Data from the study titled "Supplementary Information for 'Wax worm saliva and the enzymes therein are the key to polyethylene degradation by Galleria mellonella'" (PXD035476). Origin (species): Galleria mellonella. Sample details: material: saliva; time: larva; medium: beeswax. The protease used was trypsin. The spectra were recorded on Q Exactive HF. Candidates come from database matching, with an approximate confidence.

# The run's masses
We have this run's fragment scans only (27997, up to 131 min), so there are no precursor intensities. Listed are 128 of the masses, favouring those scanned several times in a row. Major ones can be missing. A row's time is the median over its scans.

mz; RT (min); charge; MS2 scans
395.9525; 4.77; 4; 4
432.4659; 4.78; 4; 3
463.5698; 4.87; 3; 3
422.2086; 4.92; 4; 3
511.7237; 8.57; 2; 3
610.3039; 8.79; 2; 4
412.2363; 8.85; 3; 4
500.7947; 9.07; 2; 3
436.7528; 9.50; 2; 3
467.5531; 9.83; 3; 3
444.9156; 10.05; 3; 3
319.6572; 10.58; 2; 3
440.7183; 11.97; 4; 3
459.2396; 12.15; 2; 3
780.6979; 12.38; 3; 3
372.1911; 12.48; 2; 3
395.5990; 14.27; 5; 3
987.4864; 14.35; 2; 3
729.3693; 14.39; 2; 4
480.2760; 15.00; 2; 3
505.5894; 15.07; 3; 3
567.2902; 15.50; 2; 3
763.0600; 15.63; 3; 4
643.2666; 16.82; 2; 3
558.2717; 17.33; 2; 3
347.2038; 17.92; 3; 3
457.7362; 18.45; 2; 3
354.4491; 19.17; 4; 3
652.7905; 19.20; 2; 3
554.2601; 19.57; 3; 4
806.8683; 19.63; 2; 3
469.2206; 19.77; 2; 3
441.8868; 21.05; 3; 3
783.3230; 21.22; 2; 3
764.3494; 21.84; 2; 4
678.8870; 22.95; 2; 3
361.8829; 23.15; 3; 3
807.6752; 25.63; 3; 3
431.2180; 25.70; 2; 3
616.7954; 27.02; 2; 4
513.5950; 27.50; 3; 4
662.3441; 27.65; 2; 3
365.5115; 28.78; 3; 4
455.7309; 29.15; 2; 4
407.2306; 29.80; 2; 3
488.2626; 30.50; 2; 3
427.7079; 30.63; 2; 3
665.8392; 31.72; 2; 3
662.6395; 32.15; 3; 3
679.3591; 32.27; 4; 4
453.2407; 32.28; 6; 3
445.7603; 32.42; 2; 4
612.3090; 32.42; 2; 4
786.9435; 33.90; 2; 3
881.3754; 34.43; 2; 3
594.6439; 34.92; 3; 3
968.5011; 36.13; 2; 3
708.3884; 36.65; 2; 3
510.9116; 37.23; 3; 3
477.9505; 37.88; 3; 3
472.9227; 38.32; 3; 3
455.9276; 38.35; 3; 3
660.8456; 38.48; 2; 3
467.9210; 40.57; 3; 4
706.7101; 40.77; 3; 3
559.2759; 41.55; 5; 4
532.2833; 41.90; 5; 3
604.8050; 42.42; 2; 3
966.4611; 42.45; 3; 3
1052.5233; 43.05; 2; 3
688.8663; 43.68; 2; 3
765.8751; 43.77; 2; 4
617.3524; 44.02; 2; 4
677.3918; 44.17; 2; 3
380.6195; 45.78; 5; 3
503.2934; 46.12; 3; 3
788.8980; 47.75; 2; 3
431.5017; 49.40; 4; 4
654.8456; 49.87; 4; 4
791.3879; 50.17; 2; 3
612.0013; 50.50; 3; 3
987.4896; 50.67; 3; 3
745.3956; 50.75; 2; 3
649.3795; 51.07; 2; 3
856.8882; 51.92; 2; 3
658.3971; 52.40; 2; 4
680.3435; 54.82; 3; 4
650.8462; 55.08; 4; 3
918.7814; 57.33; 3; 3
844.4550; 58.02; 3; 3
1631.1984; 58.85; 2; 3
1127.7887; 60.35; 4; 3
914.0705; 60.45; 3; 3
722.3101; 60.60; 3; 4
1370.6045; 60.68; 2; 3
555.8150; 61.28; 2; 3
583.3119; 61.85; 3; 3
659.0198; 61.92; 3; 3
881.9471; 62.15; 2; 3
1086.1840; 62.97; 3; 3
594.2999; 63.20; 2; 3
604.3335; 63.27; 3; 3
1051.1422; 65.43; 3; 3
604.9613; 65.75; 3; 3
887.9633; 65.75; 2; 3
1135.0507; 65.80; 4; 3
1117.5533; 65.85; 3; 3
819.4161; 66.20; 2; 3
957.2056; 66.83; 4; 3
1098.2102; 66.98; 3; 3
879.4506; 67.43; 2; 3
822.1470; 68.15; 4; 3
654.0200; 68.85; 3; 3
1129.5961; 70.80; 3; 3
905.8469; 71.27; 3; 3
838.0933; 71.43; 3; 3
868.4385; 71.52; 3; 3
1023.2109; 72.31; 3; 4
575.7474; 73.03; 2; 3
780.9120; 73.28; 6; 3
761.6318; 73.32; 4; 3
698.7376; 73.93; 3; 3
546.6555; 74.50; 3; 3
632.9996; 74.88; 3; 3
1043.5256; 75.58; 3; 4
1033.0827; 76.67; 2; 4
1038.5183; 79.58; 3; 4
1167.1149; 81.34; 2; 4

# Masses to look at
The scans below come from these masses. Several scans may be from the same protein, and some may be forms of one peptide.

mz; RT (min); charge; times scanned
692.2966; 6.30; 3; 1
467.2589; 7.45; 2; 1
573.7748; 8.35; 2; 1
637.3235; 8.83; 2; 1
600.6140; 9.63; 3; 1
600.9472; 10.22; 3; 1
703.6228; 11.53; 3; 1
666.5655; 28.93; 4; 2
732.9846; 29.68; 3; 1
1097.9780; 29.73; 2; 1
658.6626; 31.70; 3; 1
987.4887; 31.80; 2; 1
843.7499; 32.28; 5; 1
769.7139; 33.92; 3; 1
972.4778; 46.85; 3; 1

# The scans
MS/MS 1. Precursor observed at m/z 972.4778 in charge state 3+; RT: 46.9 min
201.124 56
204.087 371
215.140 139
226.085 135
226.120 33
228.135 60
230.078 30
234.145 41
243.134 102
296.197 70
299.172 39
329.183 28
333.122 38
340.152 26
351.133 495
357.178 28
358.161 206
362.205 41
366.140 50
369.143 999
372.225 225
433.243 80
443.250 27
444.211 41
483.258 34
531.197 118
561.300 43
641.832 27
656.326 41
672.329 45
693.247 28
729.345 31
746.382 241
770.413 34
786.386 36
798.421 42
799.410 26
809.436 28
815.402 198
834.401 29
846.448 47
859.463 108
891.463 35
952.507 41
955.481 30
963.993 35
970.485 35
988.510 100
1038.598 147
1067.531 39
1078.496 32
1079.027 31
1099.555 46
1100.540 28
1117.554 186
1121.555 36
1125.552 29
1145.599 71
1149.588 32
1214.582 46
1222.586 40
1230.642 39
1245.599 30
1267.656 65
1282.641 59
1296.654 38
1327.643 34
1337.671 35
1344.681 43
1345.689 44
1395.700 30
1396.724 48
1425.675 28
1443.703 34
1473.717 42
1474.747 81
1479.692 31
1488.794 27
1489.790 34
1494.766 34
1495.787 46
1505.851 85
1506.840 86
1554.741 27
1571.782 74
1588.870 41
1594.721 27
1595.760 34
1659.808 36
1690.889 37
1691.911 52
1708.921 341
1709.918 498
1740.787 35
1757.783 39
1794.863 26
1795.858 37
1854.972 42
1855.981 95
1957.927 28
Proposed sequence: IEDLGQQTQNKWENIEELGQQAQSK selected as M+1, tentative; IEDLGQQTQN(deam)KWENIEELGQQAQSK, doubtful; IEDLGQQTQ(deam)NKWENIEELGQQAQSK, doubtful; IEDLGQQ(deam)TQNKWENIEELGQQAQSK, doubtful
The extra dalton could be deamidation or an isotope peak.
From: Uncharacterized protein DDB_G0283357-like (LOC113509570, A0A6J1W7G9)
Peak labels under the best match: 234.145 y2 | 362.205 y3 | 433.243 y4 | 561.300 y5 | 746.382 y7 | 859.463 y8 | 988.510 y9 | 1117.554 y10 | 1230.642 y11 | 1344.681 y12 | 1473.717 y13 | 1659.808 y14 | 1222.586 y21^2+ | 243.134 b2 | 358.161 b3 | 656.326 b6 | 672.329 y6-17 | 729.345 y7-17 | 970.485 y9-18 | 1099.555 y10-18 | 1100.540 y10-17 | 1327.643 y12-17 | 1121.555 y19-17^2+ | 340.152 b3-18 | 834.401 b14-17^2+ | 215.140 a2 | 299.172 int(LGQ) | 357.178 int(ENI) | 1345.689 y12 13C

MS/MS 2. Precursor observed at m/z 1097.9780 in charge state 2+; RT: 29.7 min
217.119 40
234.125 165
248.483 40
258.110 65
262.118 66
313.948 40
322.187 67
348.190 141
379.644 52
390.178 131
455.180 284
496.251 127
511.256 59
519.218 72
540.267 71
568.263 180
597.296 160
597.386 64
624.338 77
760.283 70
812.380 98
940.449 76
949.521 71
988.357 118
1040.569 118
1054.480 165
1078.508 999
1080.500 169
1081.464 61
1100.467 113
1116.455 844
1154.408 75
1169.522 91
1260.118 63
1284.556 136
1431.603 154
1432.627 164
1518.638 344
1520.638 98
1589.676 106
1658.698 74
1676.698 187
Proposed sequence: NFQESASFDDNQSQTSAYR, fairly confident
From: Uncharacterized protein DDB_G0283357-like (LOC113509570, A0A6J1W7G9)
Peak labels: 496.251 y4 | 597.296 y5 | 812.380 y7 | 940.449 y8 | 1054.480 y9 | 1169.522 y10 | 1284.556 y11 | 1431.603 y12 | 1518.638 y13 | 1589.676 y14 | 1676.698 y15 | 262.118 b2 | 390.178 b3 | 519.218 b4 | 1658.698 y15-18 | 234.125 a2

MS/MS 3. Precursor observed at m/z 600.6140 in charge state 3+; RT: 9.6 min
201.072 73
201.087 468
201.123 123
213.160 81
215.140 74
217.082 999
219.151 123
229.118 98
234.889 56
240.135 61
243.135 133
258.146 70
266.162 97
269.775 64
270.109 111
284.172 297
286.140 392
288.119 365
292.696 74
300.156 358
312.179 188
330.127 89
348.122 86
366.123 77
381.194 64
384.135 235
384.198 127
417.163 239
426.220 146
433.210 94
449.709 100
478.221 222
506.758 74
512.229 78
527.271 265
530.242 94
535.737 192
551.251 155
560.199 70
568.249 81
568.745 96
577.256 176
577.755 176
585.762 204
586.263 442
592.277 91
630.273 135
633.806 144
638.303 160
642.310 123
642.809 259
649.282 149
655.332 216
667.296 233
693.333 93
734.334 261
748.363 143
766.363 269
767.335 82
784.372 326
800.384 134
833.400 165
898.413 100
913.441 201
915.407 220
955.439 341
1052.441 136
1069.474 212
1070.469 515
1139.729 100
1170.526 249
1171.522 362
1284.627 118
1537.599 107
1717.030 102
Proposed sequence: SEAEVLTN(deam)GNEQTNHR, confident
From: Uncharacterized protein DDB_G0283357-like (LOC113509570, A0A6J1W7G9)
Peak labels: 312.179 y2 | 426.220 y3 | 527.271 y4 | 655.332 y5 | 784.372 y6 | 898.413 y7 | 449.709 y7^2+ | 955.439 y8 | 478.221 y8^2+ | 1070.469 y9 | 535.737 y9^2+ | 1171.522 y10 | 586.263 y10^2+ | 642.809 y11^2+ | 217.082 b2 | 288.119 b3 | 417.163 b4 | 638.303 y5-17 | 766.363 y6-18 | 767.335 y6-17 | 1052.441 y9-18 | 577.256 y10-18^2+ | 577.755 y10-17^2+ | 633.806 y11-18^2+ | 270.109 b3-18 | 201.087 int(EA) | 201.123 int(EV-28) | 213.160 int(VL) | 215.140 int(LT) | 229.118 int(EV) | 300.156 int(AEV)

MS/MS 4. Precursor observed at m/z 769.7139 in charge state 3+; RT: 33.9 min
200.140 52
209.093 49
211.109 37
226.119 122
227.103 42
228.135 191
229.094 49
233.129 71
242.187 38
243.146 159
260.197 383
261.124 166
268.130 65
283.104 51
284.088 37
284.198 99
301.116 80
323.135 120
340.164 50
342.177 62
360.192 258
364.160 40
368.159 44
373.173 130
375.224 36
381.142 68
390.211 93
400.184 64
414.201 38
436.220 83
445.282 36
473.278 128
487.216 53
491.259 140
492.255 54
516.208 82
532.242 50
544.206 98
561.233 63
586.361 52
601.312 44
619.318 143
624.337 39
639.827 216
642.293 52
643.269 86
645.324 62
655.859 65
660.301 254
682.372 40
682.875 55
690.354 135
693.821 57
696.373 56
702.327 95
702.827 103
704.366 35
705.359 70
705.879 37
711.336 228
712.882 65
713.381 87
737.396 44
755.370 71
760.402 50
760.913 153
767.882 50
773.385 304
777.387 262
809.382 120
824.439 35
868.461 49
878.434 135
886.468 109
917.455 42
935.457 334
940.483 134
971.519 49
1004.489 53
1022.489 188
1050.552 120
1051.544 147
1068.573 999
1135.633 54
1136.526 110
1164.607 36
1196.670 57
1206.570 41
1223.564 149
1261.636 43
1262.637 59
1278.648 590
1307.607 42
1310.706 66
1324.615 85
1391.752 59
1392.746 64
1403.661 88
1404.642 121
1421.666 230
Proposed sequence: QGDPYVIIPTSNSGTSAQTSQR, confident
From: Uncharacterized protein DDB_G0283357-like (LOC113509570, A0A6J1W7G9)
Peak labels: 390.211 y3 | 491.259 y4 | 619.318 y5 | 690.354 y6 | 777.387 y7 | 878.434 y8 | 935.457 y9 | 1022.489 y10 | 1136.526 y11 | 1223.564 y12 | 1324.615 y13 | 1421.666 y14 | 711.336 y14^2+ | 767.882 y15^2+ | 301.116 b3 | 561.233 b5 | 660.301 b6 | 773.385 b7 | 886.468 b8 | 601.312 y5-18 | 917.455 y9-18 | 1403.661 y14-18 | 1404.642 y14-17 | 702.327 y14-18^2+ | 702.827 y14-17^2+ | 283.104 b3-18 | 284.088 b3-17 | 381.142 b4-17 | 544.206 b5-17 | 642.293 b6-18 | 643.269 b6-17 | 755.370 b7-18 | 868.461 b8-18 | 360.192 int(PYV) | 400.184 int(PTSN) | 473.278 int(PYVI) | 487.216 int(PTSNS) | 586.361 int(PYVII)

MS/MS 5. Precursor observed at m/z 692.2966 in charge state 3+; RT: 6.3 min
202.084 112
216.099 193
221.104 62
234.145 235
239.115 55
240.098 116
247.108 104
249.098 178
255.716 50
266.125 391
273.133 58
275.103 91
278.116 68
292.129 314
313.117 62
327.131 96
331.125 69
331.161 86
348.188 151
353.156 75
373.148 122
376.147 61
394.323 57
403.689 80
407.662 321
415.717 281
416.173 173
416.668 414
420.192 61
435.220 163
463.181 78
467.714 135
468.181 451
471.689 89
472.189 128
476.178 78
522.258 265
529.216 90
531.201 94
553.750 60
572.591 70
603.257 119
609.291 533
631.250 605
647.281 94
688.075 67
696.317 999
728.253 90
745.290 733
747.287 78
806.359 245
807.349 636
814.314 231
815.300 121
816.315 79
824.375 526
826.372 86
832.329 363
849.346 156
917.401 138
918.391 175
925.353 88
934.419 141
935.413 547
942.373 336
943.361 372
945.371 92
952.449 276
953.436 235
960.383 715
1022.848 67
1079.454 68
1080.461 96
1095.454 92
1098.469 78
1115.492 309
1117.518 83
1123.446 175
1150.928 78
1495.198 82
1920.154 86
Proposed sequence: HQSDYNSQYQQSSSSNSK, confident
From: Uncharacterized protein DDB_G0283357-like (LOC113509570, A0A6J1W7G9)
Peak labels: 234.145 y2 | 348.188 y3 | 435.220 y4 | 522.258 y5 | 609.291 y6 | 696.317 y7 | 824.375 y8 | 1115.492 y10 | 266.125 b2 | 353.156 b3 | 468.181 b4 | 631.250 b5 | 745.290 b6 | 373.148 b6^2+ | 832.329 b7 | 416.668 b7^2+ | 960.383 b8 | 1123.446 b9 | 331.161 y3-17 | 806.359 y8-18 | 807.349 y8-17 | 403.689 y8-18^2+ | 934.419 y9-18 | 935.413 y9-17 | 467.714 y9-18^2+ | 1098.469 y10-17 | 249.098 b2-17 | 814.314 b7-18 | 815.300 b7-17 | 407.662 b7-18^2+ | 942.373 b8-18 | 943.361 b8-17 | 471.689 b8-18^2+ | 603.257 a5 | 1095.454 a9 | 202.084 int(NS) | 216.099 int(QS) | 278.116 int(YN) | 292.129 int(QY) | 313.117 int(QSD-18) | 331.125 int(QSD) | 376.147 int(SSSN) | 420.192 int(QYQ)

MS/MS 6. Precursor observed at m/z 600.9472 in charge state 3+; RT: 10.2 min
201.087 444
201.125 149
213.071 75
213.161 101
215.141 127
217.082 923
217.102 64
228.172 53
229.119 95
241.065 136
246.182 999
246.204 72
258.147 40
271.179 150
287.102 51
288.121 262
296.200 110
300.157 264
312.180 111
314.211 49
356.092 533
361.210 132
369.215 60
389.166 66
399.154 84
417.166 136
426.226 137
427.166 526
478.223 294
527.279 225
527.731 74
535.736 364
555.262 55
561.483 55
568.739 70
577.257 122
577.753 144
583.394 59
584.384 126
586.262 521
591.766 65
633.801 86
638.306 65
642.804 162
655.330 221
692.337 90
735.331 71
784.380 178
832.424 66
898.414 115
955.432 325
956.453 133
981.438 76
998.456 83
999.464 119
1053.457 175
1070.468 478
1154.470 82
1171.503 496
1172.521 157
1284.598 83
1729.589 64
Proposed sequence: SEAEVLTN(deam)GNEQTNHR selected as M+1, fairly confident
From: Uncharacterized protein DDB_G0283357-like (LOC113509570, A0A6J1W7G9)
Peak labels: 312.180 y2 | 426.226 y3 | 655.330 y5 | 784.380 y6 | 898.414 y7 | 955.432 y8 | 478.223 y8^2+ | 1070.468 y9 | 535.736 y9^2+ | 1171.503 y10 | 586.262 y10^2+ | 1284.598 y11 | 642.804 y11^2+ | 692.337 y12^2+ | 217.082 b2 | 288.121 b3 | 417.166 b4 | 638.306 y5-17 | 577.257 y10-18^2+ | 577.753 y10-17^2+ | 633.801 y11-18^2+ | 399.154 b4-18 | 998.456 b10-18 | 389.166 a4 | 201.087 int(EA) | 201.125 int(EV-28) | 213.161 int(VL) | 215.141 int(LT) | 229.119 int(EV) | 287.102 int(N(deam)GN) | 296.200 int(VLT-18) | 300.157 int(AEV) | 314.211 int(VLT) | 999.464 b10-18 13C

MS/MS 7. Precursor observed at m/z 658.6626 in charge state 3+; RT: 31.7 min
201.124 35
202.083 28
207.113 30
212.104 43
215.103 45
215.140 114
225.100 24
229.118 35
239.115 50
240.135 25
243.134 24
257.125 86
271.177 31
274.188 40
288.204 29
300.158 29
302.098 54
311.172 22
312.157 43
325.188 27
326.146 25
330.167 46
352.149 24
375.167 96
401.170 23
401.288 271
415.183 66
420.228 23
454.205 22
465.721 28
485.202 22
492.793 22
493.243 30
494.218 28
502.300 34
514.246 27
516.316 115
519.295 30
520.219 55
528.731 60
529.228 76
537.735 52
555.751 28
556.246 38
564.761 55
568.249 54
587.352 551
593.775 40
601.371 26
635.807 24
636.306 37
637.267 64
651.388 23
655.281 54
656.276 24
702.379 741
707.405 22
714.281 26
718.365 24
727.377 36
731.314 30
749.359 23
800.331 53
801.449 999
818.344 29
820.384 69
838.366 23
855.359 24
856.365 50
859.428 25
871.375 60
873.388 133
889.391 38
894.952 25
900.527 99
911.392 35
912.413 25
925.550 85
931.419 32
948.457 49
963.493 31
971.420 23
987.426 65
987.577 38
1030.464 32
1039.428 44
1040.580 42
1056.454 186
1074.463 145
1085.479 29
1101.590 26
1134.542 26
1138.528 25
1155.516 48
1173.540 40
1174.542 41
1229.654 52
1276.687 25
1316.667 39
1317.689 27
Proposed sequence: ANAYTHSGANSVVDADLLR, confident
From: Uncharacterized protein DDB_G0283357-like (LOC113509570, A0A6J1W7G9)
Peak labels: 288.204 y2 | 401.288 y3 | 516.316 y4 | 587.352 y5 | 702.379 y6 | 801.449 y7 | 1101.590 y10 | 1229.654 y12 | 727.377 y14^2+ | 859.428 y16^2+ | 894.952 y17^2+ | 257.125 b3 | 873.388 b9 | 987.426 b10 | 494.218 b10^2+ | 1074.463 b11 | 537.735 b11^2+ | 1173.540 b12 | 271.177 y2-17 | 718.365 y14-18^2+ | 239.115 b3-18 | 856.365 b9-17 | 1056.454 b11-18 | 528.731 b11-18^2+ | 1155.516 b12-18 | 201.124 int(DL-28) | 202.083 int(NS) | 215.103 int(VD) | 225.100 int(HS) | 229.118 int(DL) | 300.158 int(ADL) | 302.098 int(DAD) | 326.146 int(THS) | 401.170 int(VDAD) | 415.183 int(DADL) | 529.228 b11-18^2+ 13C | 1174.542 b12 13C

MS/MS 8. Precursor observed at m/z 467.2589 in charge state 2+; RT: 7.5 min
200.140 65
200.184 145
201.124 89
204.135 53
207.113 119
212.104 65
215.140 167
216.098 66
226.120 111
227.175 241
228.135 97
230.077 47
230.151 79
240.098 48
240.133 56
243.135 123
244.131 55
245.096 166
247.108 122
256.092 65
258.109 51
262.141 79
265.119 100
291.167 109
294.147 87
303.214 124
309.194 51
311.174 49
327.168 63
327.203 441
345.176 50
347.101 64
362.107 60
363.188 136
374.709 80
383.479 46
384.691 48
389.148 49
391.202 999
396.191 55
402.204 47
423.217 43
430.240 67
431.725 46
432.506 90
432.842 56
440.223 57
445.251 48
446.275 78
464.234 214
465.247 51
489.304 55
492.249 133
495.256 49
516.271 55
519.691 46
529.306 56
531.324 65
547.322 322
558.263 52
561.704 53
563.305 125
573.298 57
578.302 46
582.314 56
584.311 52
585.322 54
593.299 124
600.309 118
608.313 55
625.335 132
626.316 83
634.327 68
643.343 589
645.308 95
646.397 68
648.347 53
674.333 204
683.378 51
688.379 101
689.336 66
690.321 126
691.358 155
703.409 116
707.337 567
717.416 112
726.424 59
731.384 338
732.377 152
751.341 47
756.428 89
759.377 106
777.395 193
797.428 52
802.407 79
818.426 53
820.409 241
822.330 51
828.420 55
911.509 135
Proposed sequence: LINTTPM(ox)K, fairly confident
From: Uncharacterized protein DDB_G0283357-like (LOC113509570, A0A6J1W7G9)
Peak labels: 294.147 y2 | 391.202 y3 | 492.249 y4 | 593.299 y5 | 707.337 y6 | 227.175 b2 | 230.151 y2-64 | 327.203 y3-64 | 643.343 y6-64 | 689.336 y6-18 | 690.321 y6-17 | 756.428 y7-64 | 802.407 y7-18 | 402.204 y7-17^2+

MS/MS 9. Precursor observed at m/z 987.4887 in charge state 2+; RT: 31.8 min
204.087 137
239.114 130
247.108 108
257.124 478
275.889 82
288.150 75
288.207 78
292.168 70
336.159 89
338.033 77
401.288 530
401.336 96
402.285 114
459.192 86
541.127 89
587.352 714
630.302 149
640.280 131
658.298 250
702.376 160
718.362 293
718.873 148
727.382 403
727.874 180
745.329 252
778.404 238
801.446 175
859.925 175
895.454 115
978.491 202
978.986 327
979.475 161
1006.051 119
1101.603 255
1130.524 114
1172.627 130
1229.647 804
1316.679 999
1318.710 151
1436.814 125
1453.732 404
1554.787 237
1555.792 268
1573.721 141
The same neutral mass as scan 7, in a different charge state and at about the same time. Shared peaks include that scan's y2, y3, y5, y6, y7, y10, y12 and y14^2+.
Proposed sequence: ANAYTHSGANSVVDADLLR, confident
From: Uncharacterized protein DDB_G0283357-like (LOC113509570, A0A6J1W7G9)
Peak labels: 288.207 y2 | 401.288 y3 | 587.352 y5 | 702.376 y6 | 801.446 y7 | 1101.603 y10 | 1172.627 y11 | 1229.647 y12 | 1316.679 y13 | 1453.732 y14 | 727.382 y14^2+ | 1554.787 y15 | 257.124 b3 | 658.298 b6 | 745.329 b7 | 718.362 y14-18^2+ | 239.114 b3-18 | 640.280 b6-18 | 630.302 a6 | 978.491 precursor-18^2+ | 978.986 precursor-17^2+ | 1555.792 y15 13C

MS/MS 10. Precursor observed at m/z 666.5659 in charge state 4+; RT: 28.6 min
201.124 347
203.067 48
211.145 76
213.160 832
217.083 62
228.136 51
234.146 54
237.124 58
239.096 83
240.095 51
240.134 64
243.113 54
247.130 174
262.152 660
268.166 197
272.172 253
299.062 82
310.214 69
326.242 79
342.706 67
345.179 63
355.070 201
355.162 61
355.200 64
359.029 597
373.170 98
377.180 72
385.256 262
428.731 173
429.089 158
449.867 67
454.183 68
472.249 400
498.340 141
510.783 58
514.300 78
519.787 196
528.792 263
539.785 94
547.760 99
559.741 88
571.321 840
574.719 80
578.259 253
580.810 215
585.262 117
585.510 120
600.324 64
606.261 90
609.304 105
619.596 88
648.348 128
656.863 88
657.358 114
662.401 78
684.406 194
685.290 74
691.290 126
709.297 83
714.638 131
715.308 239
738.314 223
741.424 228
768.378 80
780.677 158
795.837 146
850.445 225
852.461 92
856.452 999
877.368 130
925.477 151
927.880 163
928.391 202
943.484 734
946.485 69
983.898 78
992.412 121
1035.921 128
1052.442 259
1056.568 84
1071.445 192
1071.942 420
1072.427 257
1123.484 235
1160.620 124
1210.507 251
Proposed sequence: VILPVASETYDAGHSASSYHNSDSR, confident
From: Uncharacterized protein DDB_G0283357-like (LOC113509570, A0A6J1W7G9)
Peak labels: 262.152 y2 | 377.180 y3 | 578.259 y5 | 715.308 y6 | 1052.442 y9 | 1123.484 y10 | 1210.507 y11 | 449.867 y12^3+ | 738.314 y14^2+ | 795.837 y15^2+ | 877.368 y16^2+ | 927.880 y17^2+ | 992.412 y18^2+ | 1035.921 y19^2+ | 1071.445 y20^2+ | 714.638 y20^3+ | 213.160 b2 | 326.242 b3 | 983.898 y18-17^2+ | 268.166 int(PVA) | 310.214 int(LPV) | 355.200 int(PVAS) | 1071.942 y20^2+ 13C

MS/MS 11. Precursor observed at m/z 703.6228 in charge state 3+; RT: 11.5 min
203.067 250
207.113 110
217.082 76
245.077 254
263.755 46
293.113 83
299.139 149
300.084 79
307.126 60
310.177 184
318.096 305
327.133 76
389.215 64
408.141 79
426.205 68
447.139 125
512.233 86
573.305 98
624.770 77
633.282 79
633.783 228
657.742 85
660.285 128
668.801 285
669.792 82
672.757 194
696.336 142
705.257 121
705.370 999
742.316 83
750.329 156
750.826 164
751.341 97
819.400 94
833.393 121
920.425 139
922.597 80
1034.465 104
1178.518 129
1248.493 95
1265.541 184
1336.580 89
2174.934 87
Proposed sequence: SDDEYYASGSNSHNSNAYK, confident
From: Uncharacterized protein DDB_G0283357-like (LOC113509570, A0A6J1W7G9)
Peak labels: 310.177 y2 | 696.336 y6 | 833.393 y7 | 920.425 y8 | 1034.465 y9 | 1178.518 y11 | 1265.541 y12 | 633.282 y12^2+ | 1336.580 y13 | 668.801 y13^2+ | 750.329 y14^2+ | 203.067 b2 | 318.096 b3 | 447.139 b4 | 624.770 y12-17^2+ | 660.285 y13-17^2+ | 300.084 b3-18 | 217.082 int(DE-28) | 245.077 int(DE) | 293.113 int(EY) | 299.139 int(YY-28) | 327.133 int(YY) | 408.141 int(DEY) | 750.826 y14^2+ 13C

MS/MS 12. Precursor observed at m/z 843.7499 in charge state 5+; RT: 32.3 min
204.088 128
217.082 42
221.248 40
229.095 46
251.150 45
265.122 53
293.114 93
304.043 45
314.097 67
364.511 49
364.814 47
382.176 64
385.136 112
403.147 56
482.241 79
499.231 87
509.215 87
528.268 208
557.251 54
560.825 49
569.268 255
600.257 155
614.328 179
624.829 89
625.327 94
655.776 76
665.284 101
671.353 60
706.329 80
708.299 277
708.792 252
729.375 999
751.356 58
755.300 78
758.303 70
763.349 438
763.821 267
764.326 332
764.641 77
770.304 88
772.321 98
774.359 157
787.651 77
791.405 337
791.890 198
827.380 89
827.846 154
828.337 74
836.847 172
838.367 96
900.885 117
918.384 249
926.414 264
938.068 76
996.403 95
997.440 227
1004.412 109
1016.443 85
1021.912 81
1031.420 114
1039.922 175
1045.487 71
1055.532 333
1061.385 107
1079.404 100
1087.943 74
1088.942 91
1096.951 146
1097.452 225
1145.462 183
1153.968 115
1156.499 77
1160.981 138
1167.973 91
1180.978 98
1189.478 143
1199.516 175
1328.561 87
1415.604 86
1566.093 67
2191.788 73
Proposed sequence: ESDAYSHSSDFSNSHLENANNAYEQSESDAYGHSSGYR selected as M+2, confident
From: Uncharacterized protein DDB_G0283357-like (LOC113509570, A0A6J1W7G9)
Peak labels: 482.241 y4 | 569.268 y5 | 706.329 y6 | 763.349 y7 | 382.176 y7^2+ | 926.414 y8 | 997.440 y9 | 499.231 y9^2+ | 1199.516 y11 | 600.257 y11^2+ | 1328.561 y12 | 1415.604 y13 | 708.299 y13^2+ | 772.321 y14^2+ | 836.847 y15^2+ | 918.384 y16^2+ | 996.403 y27^3+ | 217.082 b2 | 403.147 b4 | 1079.404 b10 | 1004.412 b18^2+ | 1039.922 b19^2+ | 1096.951 b20^2+ | 1153.968 b21^2+ | 1189.478 b22^2+ | 655.776 y12-18^2+ | 763.821 y14-17^2+ | 827.846 y15-18^2+ | 828.337 y15-17^2+ | 314.097 b3-18 | 385.136 b4-18 | 1061.385 b10-18 | 1031.420 b19-17^2+ | 1087.943 b20-18^2+ | 1145.462 b21-17^2+ | 1180.978 b22-17^2+ | 229.095 int(NN) | 251.150 int(HL) | 265.122 int(YE-28) | 293.114 int(YE) | 764.326 y14-17^2+ 13C | 1097.452 b20^2+ 13C

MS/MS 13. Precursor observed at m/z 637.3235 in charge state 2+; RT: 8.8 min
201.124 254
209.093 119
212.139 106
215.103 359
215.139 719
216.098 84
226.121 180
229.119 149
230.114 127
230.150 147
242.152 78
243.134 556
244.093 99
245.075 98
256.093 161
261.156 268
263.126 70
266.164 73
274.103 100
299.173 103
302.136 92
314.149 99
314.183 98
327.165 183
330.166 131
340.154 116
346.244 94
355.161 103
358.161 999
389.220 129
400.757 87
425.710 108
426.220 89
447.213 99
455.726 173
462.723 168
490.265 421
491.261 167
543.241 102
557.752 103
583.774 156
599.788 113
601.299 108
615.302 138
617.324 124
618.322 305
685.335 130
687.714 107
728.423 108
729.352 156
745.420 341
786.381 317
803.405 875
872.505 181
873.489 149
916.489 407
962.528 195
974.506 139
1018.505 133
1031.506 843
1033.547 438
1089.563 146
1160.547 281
Proposed sequence: IEDLGQQTQNK, confident
From: Uncharacterized protein DDB_G0283357-like (LOC113509570, A0A6J1W7G9)
Peak labels: 261.156 y2 | 389.220 y3 | 490.265 y4 | 618.322 y5 | 803.405 y7 | 916.489 y8 | 1031.506 y9 | 1160.547 y10 | 243.134 b2 | 358.161 b3 | 601.299 y5-17 | 729.352 y6-17 | 786.381 y7-17 | 340.154 b3-18 | 215.139 a2 | 330.166 a3 | 201.124 int(DL-28) | 229.119 int(DL) | 230.114 int(QT) | 245.075 int(ED) | 299.173 int(LGQ) | 314.149 int(GQQ)

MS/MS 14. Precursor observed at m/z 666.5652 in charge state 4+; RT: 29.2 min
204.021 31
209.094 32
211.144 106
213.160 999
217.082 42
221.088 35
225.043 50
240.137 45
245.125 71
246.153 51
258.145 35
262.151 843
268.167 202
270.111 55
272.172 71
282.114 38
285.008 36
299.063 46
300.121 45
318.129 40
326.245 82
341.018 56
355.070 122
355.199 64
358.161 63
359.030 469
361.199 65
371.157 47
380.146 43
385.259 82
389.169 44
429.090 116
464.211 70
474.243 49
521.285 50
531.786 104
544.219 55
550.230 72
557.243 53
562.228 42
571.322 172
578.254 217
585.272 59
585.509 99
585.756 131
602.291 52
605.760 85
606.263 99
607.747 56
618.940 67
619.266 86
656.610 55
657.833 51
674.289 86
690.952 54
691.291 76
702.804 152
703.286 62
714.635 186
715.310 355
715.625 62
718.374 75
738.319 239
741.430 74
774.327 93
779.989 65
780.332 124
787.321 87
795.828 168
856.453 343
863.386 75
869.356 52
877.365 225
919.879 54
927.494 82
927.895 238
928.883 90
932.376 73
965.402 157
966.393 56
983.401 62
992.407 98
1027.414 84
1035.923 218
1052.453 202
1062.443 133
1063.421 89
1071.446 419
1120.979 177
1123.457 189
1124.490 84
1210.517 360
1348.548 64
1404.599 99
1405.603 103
The same precursor as scan 10. The peaks in common include scan 10's y14^2+, y15^2+, y16^2+, y17^2+, y18^2+, y19^2+, y20^2+ and y20^3+.
Proposed sequence: VILPVASETYDAGHSASSYHNSDSR, confident
From: Uncharacterized protein DDB_G0283357-like (LOC113509570, A0A6J1W7G9)
Peak labels: 262.151 y2 | 464.211 y4 | 578.254 y5 | 715.310 y6 | 358.161 y6^2+ | 965.402 y8 | 1052.453 y9 | 1210.517 y11 | 605.760 y11^2+ | 674.289 y12^2+ | 1404.599 y13 | 702.804 y13^2+ | 738.319 y14^2+ | 795.828 y15^2+ | 877.365 y16^2+ | 927.895 y17^2+ | 992.407 y18^2+ | 1035.923 y19^2+ | 690.952 y19^3+ | 1071.446 y20^2+ | 714.635 y20^3+ | 1120.979 y21^2+ | 213.160 b2 | 326.245 b3 | 245.125 y2-17 | 787.321 y15-17^2+ | 983.401 y18-18^2+ | 1027.414 y19-17^2+ | 1062.443 y20-18^2+ | 718.374 b14-18^2+ | 211.144 int(LP) | 217.082 int(SE) | 240.137 int(VAS-18) | 258.145 int(VAS) | 268.167 int(PVA) | 300.121 int(SET-18) | 318.129 int(SET) | 355.199 int(PVAS) | 380.146 int(TYD) | 389.169 int(ASET) | 606.263 y11^2+ 13C | 691.291 y19^3+ 13C | 1405.603 y13 13C

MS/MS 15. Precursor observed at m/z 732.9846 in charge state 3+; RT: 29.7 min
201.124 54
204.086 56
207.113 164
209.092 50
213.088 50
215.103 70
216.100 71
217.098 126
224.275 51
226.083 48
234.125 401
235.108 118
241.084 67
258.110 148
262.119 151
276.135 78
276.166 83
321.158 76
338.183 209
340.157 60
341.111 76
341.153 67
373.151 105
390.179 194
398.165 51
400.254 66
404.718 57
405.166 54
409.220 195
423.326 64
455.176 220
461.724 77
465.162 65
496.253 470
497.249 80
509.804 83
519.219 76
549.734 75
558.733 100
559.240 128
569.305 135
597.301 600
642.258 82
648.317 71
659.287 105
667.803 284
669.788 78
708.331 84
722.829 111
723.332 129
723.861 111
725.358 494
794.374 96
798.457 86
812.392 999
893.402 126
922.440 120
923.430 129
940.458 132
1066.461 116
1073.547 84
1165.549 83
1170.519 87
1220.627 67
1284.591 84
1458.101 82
Proposed sequence: NFQESASFDDNQSQTSAYR selected as M+2, fairly confident
From: Uncharacterized protein DDB_G0283357-like (LOC113509570, A0A6J1W7G9)
Peak labels: 338.183 y2 | 409.220 y3 | 496.253 y4 | 597.301 y5 | 725.358 y6 | 812.392 y7 | 940.458 y8 | 262.119 b2 | 390.179 b3 | 519.219 b4 | 321.158 y2-17 | 708.331 y6-17 | 794.374 y7-18 | 922.440 y8-18 | 923.430 y8-17 | 461.724 y8-18^2+ | 373.151 b3-17 | 234.125 a2 | 207.113 int(SF-28) | 216.100 int(QS) | 217.098 int(SF-18) | 235.108 int(SF) | 258.110 int(QE) | 276.135 int(FQ) | 465.162 int(SFDD)

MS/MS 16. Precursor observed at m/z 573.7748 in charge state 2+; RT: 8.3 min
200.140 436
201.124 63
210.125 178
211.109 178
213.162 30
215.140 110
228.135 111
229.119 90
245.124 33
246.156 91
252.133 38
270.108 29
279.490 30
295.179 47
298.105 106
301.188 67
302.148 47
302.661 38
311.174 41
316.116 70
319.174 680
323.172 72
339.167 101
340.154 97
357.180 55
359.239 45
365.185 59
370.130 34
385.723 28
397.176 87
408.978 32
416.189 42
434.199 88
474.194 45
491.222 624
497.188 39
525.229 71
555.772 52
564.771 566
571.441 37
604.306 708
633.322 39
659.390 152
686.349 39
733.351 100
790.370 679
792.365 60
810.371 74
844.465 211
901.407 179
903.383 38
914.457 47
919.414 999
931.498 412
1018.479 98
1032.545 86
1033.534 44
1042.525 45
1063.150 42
Proposed sequence: QVEGELGDGSR, confident
From: Uncharacterized protein DDB_G0283357-like (LOC113509570, A0A6J1W7G9)
Peak labels: 319.174 y3 | 434.199 y4 | 491.222 y5 | 604.306 y6 | 302.661 y6^2+ | 733.351 y7 | 790.370 y8 | 919.414 y9 | 1018.479 y10 | 228.135 b2 | 357.180 b3 | 245.124 y2-17 | 302.148 y3-17 | 416.189 y4-18 | 474.194 y5-17 | 901.407 y9-18 | 210.125 b2-18 | 211.109 b2-17 | 339.167 b3-18 | 340.154 b3-17 | 397.176 b4-17 | 525.229 b5-18 | 810.371 b8-18 | 200.140 a2 | 564.771 precursor-18^2+ | 201.124 int(VE-28) | 229.119 int(VE) | 298.105 int(EGE-18) | 316.116 int(EGE)

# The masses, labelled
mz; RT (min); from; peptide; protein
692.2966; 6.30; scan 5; HQSDYNSQYQQSSSSNSK; Uncharacterized protein DDB_G0283357-like (A0A6J1W7G9)
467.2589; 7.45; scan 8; LINTTPM(ox)K; Uncharacterized protein DDB_G0283357-like (A0A6J1W7G9)
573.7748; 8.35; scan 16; QVEGELGDGSR; Uncharacterized protein DDB_G0283357-like (A0A6J1W7G9)
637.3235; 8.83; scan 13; IEDLGQQTQNK; Uncharacterized protein DDB_G0283357-like (A0A6J1W7G9)
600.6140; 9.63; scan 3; SEAEVLTN(deam)GNEQTNHR; Uncharacterized protein DDB_G0283357-like (A0A6J1W7G9)
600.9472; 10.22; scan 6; SEAEVLTN(deam)GNEQTNHR selected as M+1; Uncharacterized protein DDB_G0283357-like (A0A6J1W7G9)
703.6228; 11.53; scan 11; SDDEYYASGSNSHNSNAYK; Uncharacterized protein DDB_G0283357-like (A0A6J1W7G9)
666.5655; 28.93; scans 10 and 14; VILPVASETYDAGHSASSYHNSDSR; Uncharacterized protein DDB_G0283357-like (A0A6J1W7G9)
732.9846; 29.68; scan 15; NFQESASFDDNQSQTSAYR selected as M+2; Uncharacterized protein DDB_G0283357-like (A0A6J1W7G9)
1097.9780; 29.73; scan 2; NFQESASFDDNQSQTSAYR; Uncharacterized protein DDB_G0283357-like (A0A6J1W7G9)
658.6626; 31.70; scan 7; ANAYTHSGANSVVDADLLR; Uncharacterized protein DDB_G0283357-like (A0A6J1W7G9)
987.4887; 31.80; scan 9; ANAYTHSGANSVVDADLLR; Uncharacterized protein DDB_G0283357-like (A0A6J1W7G9)
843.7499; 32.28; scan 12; ESDAYSHSSDFSNSHLENANNAYEQSESDAYGHSSGYR selected as M+2; Uncharacterized protein DDB_G0283357-like (A0A6J1W7G9)
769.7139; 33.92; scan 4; QGDPYVIIPTSNSGTSAQTSQR; Uncharacterized protein DDB_G0283357-like (A0A6J1W7G9)
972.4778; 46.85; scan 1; IEDLGQQTQNKWENIEELGQQAQSK selected as M+1 (uncertain); Uncharacterized protein DDB_G0283357-like (A0A6J1W7G9)

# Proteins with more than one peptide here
- Scans 1, 2, 3, 4, 5, 6, 7, 8, 9, 10, 11, 12, 13, 14, 15 and 16: 12 peptides of Uncharacterized protein DDB_G0283357-like (LOC113509570, A0A6J1W7G9). These scans cover residues 74-84, 114-132, 198-235, 242-249, 258-298, 342-360, 375-411, 435-456 and 578-602 of its 1406 residues.